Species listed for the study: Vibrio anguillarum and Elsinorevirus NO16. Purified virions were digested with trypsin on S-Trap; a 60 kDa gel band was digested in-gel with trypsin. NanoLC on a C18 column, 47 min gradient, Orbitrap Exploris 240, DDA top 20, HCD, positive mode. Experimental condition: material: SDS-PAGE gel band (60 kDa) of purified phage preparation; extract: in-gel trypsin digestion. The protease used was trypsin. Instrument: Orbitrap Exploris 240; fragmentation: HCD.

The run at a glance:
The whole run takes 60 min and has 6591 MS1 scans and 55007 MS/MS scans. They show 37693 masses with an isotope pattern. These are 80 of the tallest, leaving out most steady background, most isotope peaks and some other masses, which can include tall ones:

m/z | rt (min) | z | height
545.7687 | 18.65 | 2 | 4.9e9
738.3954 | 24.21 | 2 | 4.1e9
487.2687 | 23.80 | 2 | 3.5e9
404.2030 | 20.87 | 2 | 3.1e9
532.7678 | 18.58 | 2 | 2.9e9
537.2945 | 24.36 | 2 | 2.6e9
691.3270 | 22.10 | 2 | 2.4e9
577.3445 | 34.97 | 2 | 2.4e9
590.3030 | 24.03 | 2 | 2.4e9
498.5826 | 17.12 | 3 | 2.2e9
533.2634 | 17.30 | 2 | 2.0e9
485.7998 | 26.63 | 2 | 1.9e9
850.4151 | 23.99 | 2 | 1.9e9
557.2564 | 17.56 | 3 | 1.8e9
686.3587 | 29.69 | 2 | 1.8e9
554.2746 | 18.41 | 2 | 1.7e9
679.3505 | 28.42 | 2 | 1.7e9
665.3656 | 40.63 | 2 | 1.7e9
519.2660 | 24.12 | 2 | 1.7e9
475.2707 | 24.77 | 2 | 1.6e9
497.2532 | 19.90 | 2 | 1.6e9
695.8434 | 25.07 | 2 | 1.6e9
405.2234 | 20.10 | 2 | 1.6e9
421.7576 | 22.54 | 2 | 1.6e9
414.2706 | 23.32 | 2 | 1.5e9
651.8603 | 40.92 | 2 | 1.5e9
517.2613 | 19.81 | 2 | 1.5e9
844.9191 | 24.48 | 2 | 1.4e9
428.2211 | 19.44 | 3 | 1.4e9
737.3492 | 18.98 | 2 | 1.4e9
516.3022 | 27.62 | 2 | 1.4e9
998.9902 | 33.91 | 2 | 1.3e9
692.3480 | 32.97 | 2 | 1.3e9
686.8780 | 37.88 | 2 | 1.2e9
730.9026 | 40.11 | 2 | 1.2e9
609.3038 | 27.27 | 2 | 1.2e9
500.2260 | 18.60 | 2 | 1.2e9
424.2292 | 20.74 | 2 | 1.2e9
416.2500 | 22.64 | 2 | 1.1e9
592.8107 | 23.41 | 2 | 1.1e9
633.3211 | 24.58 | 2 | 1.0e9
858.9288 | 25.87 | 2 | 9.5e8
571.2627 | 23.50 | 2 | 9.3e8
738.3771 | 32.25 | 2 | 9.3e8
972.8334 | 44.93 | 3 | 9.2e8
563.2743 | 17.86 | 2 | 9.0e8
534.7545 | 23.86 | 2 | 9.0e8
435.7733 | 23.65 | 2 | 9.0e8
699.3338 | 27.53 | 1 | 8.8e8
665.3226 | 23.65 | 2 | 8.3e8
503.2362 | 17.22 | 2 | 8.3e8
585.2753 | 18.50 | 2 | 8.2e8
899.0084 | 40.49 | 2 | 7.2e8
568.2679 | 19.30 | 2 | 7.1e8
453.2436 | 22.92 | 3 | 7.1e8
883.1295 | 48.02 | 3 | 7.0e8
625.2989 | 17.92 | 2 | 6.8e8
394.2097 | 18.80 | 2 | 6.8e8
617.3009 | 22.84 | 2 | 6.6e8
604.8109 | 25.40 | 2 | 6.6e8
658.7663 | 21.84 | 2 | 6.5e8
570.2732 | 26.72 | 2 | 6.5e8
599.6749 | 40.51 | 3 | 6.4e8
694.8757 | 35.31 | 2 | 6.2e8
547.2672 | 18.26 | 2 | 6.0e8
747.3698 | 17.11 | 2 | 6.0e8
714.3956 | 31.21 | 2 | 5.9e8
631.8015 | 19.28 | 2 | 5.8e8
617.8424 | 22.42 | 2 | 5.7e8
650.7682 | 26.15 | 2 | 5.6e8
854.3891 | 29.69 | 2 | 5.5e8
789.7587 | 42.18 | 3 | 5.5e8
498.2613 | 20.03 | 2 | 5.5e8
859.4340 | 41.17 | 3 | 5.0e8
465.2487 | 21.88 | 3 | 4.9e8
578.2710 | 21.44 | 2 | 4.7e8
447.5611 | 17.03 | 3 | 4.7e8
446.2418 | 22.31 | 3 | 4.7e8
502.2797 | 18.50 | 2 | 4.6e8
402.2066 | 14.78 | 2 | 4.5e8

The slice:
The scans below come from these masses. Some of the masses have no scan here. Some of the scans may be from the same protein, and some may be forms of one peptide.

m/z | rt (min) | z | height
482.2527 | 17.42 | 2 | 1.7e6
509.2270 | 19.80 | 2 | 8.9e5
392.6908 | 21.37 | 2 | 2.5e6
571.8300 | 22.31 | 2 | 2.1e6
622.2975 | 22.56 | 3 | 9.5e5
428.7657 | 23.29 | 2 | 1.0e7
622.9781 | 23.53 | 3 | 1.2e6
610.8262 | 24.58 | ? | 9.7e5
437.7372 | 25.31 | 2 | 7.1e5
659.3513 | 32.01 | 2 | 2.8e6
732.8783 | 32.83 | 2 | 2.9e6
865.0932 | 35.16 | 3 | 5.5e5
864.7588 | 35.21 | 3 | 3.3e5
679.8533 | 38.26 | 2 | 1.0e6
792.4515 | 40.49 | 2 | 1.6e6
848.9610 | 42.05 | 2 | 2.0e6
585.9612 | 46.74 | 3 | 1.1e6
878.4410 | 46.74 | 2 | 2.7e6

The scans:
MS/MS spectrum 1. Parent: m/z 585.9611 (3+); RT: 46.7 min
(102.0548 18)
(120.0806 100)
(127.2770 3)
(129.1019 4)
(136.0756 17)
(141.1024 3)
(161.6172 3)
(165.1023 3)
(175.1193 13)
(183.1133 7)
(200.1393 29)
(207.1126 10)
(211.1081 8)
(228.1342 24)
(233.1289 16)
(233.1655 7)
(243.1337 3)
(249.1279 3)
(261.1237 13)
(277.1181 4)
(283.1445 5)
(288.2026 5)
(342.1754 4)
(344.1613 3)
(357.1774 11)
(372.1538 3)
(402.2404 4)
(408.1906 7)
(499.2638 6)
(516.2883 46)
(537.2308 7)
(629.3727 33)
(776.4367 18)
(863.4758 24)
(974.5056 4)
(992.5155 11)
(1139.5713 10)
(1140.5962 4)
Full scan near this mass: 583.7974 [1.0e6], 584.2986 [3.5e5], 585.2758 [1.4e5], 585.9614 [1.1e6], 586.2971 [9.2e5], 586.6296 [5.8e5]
Candidates, best first:
1) NLEPYFESFINNLR, 0.99
Fragment ions: 120.08: Imm-F, 516.29: y4, 629.37: y5, 200.14: a2, 863.48: y7, 228.13: b2, 102.05: Imm-E, 776.44: y6, 136.08: Imm-Y, 233.13: PY-CO internal, 261.12: PY internal, 175.12: y1, 357.18: b3, 992.52: y8, 1139.57: y9, 211.11: b2-NH3, 408.19: PYF internal, 537.23: EPYF internal, 499.26: y4-NH3, 288.20: y2, 974.51: y8-H2O, 342.18: INN internal, 277.12: FE internal, 402.24: y3, 243.13: LE internal

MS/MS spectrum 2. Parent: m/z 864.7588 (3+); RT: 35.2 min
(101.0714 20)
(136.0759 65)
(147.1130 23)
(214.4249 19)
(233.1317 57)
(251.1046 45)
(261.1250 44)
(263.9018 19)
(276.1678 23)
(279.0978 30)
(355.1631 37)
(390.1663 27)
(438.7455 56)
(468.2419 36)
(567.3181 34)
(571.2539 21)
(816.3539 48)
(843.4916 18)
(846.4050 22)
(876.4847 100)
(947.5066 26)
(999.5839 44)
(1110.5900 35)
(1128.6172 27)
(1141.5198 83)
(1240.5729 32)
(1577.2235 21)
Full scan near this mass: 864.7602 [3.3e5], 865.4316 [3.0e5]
Candidates, best first:
1) DYLEAHSPIDVNQYAPAGEIVYK, 0.90
Fragment ions: 876.48: y8, 1141.52: b10, 136.08: Imm-Y, 438.75: y8++, 816.35: b7, 251.10: a2, 355.16: PAGE internal, 1110.59: y10, 567.32: PAGEIV internal, 1240.57: b11, 279.10: b2, 147.11: y1, 101.07: Imm-Q

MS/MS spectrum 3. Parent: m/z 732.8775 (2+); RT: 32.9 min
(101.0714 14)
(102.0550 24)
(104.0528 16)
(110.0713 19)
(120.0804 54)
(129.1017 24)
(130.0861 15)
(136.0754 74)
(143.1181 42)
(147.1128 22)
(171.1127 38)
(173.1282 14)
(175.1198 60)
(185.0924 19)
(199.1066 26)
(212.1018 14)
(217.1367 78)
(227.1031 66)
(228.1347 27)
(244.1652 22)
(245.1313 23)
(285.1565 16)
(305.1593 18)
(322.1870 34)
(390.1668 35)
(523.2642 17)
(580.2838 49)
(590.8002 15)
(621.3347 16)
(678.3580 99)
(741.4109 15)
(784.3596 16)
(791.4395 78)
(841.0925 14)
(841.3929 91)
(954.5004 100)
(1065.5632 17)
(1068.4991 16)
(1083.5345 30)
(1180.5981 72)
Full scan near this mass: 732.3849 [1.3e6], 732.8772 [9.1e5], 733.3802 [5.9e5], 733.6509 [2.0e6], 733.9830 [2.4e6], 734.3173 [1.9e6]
Candidates, best first:
1) IGNPEYIGGIEFR, 0.99
Fragment ions: 954.50: y8, 678.36: y6, 791.44: y7, 136.08: Imm-Y, 1180.60: y10, 227.10: PE internal, 175.12: y1, 120.08: Imm-F, 143.12: a2, 171.11: b2, 390.17: PEY internal, 322.19: y2, 1083.53: y9, 228.13: IGG internal, 199.11: PE-CO internal, 102.06: Imm-E, 305.16: y2-NH3, 285.16: b3, 621.33: y5, 590.80: y10++, 212.10: NP internal

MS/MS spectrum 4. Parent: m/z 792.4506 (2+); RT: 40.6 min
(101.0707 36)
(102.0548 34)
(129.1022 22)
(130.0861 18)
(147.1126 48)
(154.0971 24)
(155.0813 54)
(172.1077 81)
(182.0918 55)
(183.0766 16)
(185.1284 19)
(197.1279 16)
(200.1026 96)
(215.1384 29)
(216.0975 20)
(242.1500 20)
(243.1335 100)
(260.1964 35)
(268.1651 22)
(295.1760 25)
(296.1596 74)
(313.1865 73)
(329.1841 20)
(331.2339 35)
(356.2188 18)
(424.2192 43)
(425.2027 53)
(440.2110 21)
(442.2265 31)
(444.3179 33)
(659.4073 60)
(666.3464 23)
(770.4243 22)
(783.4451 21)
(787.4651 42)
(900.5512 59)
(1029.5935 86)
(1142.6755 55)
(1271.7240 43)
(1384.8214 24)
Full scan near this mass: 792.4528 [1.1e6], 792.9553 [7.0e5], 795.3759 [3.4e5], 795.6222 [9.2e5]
Candidates, best first:
1) QALEIELQSQLALK, 0.99
Fragment ions: 243.13: LE internal, 200.10: b2, 1029.59: y9, 172.11: a2, 296.16: b3-NH3, 313.19: b3, 659.41: y6, 900.55: y8, 1142.68: y10, 182.09: b2-H2O, 425.20: b4-NH3, 147.11: y1, 1271.72: y11, 424.22: b4-H2O, 787.47: y7, 101.07: a1, 260.20: y2, 331.23: y3, 102.05: Imm-E, 444.32: y4, 442.23: b4, 215.14: LE-CO internal, 295.18: b3-H2O, 666.35: b6-H2O, 129.10: y1-H2O, 783.45: precursor-H2O++, 242.15: LQ internal, 329.18: LQS internal, 216.10: QS internal, 185.13: AL internal, 130.09: y1-NH3, 356.22: LEI internal, 183.08: b2-NH3

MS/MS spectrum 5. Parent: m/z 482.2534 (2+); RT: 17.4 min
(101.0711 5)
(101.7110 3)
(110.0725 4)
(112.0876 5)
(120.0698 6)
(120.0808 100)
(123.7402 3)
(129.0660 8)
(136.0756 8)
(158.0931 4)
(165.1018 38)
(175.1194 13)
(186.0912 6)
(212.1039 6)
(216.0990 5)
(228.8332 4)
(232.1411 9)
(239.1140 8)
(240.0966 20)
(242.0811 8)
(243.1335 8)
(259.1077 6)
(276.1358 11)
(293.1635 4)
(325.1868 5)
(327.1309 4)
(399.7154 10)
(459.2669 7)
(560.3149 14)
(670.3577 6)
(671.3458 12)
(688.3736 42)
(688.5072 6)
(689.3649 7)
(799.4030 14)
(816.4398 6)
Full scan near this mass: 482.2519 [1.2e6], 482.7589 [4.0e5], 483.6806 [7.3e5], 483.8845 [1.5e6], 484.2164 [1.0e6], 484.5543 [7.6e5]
Candidates, best first:
1) FQQTNLGR, 0.99
Fragment ions: 120.08: Imm-F, 688.37: y6, 560.31: y5, 799.40: y7-NH3, 175.12: y1, 671.35: y6-NH3, 276.14: b2, 399.72: y7-H2O++, 232.14: y2, 459.27: y4, 816.44: y7, 259.11: b2-NH3, 670.36: y6-H2O, 112.09: Imm-R-NH3, 216.10: TN internal, 101.07: Imm-Q, 158.09: y1-NH3

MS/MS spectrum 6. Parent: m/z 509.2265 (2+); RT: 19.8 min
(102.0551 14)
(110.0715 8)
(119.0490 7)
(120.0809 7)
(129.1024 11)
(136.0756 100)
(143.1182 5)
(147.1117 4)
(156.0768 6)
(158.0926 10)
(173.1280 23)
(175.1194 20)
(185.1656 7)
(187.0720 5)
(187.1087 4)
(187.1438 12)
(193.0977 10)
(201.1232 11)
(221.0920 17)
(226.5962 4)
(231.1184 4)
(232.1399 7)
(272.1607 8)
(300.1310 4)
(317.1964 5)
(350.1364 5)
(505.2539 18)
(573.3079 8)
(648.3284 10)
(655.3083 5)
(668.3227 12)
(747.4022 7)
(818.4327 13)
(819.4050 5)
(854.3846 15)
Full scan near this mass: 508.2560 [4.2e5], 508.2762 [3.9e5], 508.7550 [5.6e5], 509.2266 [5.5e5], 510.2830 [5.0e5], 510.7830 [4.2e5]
Candidates, best first:
1) YGEYGMAAR, 0.99
Fragment ions: 136.08: Imm-Y, 175.12: y1, 505.25: y5, 221.09: b2, 854.38: y8, 102.06: Imm-E, 668.32: y6, 193.10: a2, 158.09: y1-NH3, 187.07: GE internal, 317.20: y3, 350.14: b3

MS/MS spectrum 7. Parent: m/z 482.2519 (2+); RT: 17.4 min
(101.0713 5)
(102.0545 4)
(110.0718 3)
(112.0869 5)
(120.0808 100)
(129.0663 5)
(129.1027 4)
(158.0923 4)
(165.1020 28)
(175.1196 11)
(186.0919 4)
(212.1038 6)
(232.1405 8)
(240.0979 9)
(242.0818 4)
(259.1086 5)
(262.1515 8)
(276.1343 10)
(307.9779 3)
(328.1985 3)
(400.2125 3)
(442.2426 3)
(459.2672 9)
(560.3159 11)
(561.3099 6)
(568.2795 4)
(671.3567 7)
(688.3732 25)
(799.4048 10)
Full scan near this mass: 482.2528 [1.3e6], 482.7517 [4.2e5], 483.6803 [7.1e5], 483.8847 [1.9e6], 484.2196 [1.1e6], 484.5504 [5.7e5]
Same precursor as scan 5 and at about the same time. Shared peaks include that scan's b2, y1, y2, y4, y5 and y6.
Candidates, best first:
1) FQQTNLGR, 0.99
Fragment ions: 120.08: Imm-F, 688.37: y6, 560.32: y5, 175.12: y1, 799.40: y7-NH3, 276.13: b2, 459.27: y4, 232.14: y2, 101.07: Imm-Q, 259.11: b2-NH3, 112.09: Imm-R-NH3, 158.09: y1-NH3, 328.20: y3-NH3, 442.24: y4-NH3

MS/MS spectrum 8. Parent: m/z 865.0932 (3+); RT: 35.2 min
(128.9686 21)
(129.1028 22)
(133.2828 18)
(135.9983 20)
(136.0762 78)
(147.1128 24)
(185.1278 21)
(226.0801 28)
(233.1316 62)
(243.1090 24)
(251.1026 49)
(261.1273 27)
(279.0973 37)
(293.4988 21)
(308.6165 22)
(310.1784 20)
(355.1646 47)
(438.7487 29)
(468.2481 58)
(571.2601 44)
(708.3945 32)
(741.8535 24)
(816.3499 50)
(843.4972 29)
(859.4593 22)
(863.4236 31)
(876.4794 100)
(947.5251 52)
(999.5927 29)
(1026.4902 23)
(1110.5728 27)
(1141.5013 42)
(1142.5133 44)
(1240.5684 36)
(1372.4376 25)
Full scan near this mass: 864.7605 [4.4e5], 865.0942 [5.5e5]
Candidates, best first:
1) DYLEAHSPIDVNQYAPAGEIVYK via the M+1 peak, 0.99
Fragment ions: 876.48: y8, 136.08: Imm-Y, 468.25: PAGEI internal, 947.53: y9, 816.35: b7, 251.10: a2, 1142.51: b10 isotope, 571.26: b10++, 1141.50: b10, 279.10: b2, 1240.57: b11, 708.39: y6, 438.75: y8++, 1110.57: y10, 147.11: y1, 243.11: NQ internal, 741.85: b13++, 1026.49: b9, 129.10: y1-H2O, 859.46: y8-NH3, 310.18: y2

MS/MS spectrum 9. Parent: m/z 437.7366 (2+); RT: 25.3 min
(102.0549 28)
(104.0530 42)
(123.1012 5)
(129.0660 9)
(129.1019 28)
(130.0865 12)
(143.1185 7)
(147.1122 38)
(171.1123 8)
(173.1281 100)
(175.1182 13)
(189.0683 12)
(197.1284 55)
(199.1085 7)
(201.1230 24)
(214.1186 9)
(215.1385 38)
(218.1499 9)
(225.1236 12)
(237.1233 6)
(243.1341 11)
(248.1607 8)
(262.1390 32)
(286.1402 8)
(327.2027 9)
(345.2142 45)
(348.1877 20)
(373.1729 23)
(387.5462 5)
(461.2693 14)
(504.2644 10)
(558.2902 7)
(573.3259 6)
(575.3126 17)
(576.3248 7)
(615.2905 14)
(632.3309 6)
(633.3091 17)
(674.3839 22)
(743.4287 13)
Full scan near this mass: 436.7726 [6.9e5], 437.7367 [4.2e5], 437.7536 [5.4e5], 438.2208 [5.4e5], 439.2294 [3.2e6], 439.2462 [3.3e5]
Candidates, best first: unknown

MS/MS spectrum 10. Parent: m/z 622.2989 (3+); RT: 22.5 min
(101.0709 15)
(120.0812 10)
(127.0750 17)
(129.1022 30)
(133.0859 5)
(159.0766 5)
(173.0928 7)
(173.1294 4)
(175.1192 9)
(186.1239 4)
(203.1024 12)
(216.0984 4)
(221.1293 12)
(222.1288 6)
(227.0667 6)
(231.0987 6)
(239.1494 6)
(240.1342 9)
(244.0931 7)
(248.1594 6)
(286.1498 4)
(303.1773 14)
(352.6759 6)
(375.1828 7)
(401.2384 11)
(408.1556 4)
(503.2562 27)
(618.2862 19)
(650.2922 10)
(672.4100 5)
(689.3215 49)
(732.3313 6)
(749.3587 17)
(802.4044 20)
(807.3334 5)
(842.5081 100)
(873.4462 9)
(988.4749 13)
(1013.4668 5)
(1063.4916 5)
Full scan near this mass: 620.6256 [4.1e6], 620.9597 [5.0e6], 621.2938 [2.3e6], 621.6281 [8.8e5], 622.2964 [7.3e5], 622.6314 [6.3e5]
Candidates, best first:
1) KQC(triox)KNVQDAIADAEQR, 0.85
2) other, 0.15
Fragment ions: 689.32: y6, 503.26: y4, 802.40: y7, 618.29: y5, 749.36: b6, 101.07: Imm-Q, 303.18: y2, 988.47: y9, 650.29: b5, 873.45: y8, 240.13: b2-NH3, 175.12: y1, 244.09: QD internal, 375.18: b6++, 239.15: b2-H2O, 732.33: b6-NH3, 1063.49: b9, 408.16: b3, 286.15: y2-NH3, 216.10: QD-CO internal

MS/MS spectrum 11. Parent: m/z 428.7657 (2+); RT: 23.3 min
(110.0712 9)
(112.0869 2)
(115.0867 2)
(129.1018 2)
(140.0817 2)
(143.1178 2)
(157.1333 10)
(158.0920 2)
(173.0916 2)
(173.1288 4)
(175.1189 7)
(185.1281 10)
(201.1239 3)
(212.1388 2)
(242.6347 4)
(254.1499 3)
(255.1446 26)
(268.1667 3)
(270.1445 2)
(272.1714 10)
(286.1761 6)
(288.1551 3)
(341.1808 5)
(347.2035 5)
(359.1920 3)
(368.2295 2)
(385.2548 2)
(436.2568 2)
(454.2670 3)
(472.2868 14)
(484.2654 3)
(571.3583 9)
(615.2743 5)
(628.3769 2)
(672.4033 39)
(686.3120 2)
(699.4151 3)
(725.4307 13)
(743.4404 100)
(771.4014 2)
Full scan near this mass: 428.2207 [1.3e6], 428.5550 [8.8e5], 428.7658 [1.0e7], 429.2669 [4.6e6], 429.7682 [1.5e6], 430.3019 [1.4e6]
Candidates, best first: unidentified

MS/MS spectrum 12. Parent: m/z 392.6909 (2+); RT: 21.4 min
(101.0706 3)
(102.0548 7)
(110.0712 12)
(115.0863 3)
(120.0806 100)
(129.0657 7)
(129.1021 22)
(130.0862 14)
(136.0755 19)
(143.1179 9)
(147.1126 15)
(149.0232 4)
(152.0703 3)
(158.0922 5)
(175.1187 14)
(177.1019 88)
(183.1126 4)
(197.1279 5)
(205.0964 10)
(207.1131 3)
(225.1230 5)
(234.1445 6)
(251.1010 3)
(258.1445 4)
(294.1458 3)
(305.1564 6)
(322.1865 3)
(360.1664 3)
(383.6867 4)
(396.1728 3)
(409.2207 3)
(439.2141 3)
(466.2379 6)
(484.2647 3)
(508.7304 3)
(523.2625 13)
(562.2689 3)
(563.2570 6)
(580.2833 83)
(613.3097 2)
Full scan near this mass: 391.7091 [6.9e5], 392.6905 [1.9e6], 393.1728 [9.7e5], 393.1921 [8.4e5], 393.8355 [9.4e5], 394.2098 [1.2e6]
Candidates, best first:
1) GFGGGSFR, 0.99
Fragment ions: 120.08: Imm-F, 177.10: a2, 580.28: y6, 175.12: y1, 523.26: y5, 205.10: b2, 466.24: y4, 563.26: y6-NH3, 305.16: y2-NH3, 158.09: y1-NH3, 383.69: precursor-H2O++, 409.22: y3, 322.19: y2, 562.27: y6-H2O

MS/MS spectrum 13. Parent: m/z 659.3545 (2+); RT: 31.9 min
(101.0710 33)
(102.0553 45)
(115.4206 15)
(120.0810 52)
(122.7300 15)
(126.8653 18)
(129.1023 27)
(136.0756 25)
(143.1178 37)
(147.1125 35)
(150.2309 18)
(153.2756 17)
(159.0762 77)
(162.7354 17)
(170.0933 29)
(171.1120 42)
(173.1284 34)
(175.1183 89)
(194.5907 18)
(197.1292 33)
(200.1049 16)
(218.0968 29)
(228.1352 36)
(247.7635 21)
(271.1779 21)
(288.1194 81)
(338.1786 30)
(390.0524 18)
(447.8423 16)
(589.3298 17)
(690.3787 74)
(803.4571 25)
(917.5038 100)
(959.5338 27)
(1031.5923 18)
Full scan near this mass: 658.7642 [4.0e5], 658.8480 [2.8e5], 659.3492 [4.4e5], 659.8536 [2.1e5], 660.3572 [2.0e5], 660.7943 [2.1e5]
Candidates, best first:
1) TGEINITSIVDR, 0.99
Fragment ions: 917.50: y8, 175.12: y1, 288.12: b3, 159.08: b2, 690.38: y6, 102.06: Imm-E, 803.46: y7, 589.33: y5

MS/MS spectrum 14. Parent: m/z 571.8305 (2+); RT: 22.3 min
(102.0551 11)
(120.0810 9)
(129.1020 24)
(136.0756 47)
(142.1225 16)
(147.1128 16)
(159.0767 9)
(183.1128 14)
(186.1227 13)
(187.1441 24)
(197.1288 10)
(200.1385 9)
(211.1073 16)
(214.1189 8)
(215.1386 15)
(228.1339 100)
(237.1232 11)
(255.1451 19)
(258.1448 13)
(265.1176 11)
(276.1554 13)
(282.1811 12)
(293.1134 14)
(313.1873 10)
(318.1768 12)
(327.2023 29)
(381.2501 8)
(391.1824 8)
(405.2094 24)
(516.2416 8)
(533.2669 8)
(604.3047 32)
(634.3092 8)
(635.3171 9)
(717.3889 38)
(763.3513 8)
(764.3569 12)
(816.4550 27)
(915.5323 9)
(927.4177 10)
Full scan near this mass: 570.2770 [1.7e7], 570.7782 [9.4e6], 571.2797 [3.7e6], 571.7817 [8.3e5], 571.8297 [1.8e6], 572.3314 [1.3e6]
Candidates, best first:
1) LNVVIAQSNGK, 0.99
Fragment ions: 228.13: b2, 717.39: y7, 604.30: y6, 327.20: b3, 816.46: y8, 405.21: y4, 129.10: y1-H2O, 147.11: y1, 211.11: b2-NH3, 186.12: y2-H2O, 318.18: y3, 313.19: NVV internal, 915.53: y9, 200.14: a2, 516.24: y5-NH3, 214.12: NV internal, 533.27: y5

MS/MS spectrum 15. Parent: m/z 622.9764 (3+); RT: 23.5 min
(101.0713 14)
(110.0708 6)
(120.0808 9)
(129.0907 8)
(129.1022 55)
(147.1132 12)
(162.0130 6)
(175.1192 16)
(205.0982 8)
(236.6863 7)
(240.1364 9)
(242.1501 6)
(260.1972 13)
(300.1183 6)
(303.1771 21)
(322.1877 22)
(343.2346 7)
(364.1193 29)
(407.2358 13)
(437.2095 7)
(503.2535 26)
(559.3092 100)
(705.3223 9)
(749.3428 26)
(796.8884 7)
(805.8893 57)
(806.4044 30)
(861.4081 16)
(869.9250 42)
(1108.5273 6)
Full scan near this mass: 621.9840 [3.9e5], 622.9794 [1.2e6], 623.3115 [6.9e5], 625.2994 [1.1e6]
Candidates, best first:
1) KQISNLQQSISDAEQR plus a sodium ion in place of a proton (+21.982 Da), site not determined, 0.40
2) other, 0.60
Fragment ions: 805.89: y14++, 869.93: y15++, 503.25: y4, 749.34: y13++, 303.18: y2, 861.41: y15-NH3++, 175.12: y1, 101.07: Imm-Q, 120.08: b2-H2O++, 240.14: b2-NH3, 796.89: y14-H2O++

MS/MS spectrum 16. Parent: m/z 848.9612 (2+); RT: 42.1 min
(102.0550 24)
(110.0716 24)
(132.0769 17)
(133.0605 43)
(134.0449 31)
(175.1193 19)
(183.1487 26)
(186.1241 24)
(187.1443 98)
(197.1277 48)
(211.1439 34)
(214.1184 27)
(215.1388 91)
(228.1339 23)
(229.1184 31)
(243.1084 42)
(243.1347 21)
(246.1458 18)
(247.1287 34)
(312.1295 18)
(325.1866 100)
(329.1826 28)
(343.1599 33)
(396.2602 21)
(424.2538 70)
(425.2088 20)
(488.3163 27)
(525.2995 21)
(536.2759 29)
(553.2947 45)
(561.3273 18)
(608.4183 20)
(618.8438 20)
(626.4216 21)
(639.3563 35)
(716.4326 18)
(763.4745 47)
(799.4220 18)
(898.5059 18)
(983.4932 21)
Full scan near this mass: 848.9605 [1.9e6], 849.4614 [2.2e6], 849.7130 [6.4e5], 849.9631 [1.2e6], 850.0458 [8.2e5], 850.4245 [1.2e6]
Candidates, best first: no peptide assigned

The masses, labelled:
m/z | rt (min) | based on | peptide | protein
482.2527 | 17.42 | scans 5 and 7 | FQQTNLGR | ushA
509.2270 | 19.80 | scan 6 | YGEYGMAAR | ushA
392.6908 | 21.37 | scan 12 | GFGGGSFR | -
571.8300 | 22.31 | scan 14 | LNVVIAQSNGK | ushA
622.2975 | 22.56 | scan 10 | KQC(triox)KNVQDAIADAEQR | -
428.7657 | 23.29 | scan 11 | unknown | -
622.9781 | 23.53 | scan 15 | KQISNLQQSISDAEQR, carrying a sodium ion in place of a proton (+21.982 Da) at an undetermined site (only a guess) | -
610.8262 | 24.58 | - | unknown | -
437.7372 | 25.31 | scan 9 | unknown | -
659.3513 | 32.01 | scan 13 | TGEINITSIVDR | -
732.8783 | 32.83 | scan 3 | IGNPEYIGGIEFR | ushA
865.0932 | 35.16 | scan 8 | DYLEAHSPIDVNQYAPAGEIVYK via the M+1 peak | ushA
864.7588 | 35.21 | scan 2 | DYLEAHSPIDVNQYAPAGEIVYK | ushA
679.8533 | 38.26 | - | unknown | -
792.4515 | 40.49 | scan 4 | QALEIELQSQLALK | -
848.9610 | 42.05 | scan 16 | unknown | -
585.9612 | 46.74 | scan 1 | NLEPYFESFINNLR | -
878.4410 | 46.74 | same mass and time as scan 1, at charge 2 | NLEPYFESFINNLR | -

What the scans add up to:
- Scans 2, 3, 5, 6, 7, 8 and 14: 5 peptides of 5'-nucleotidase (ushA, A0ABD4QTQ1). These scans cover residues 55-63, 182-194, 363-373, 383-390 and 531-553 of its 553 residues.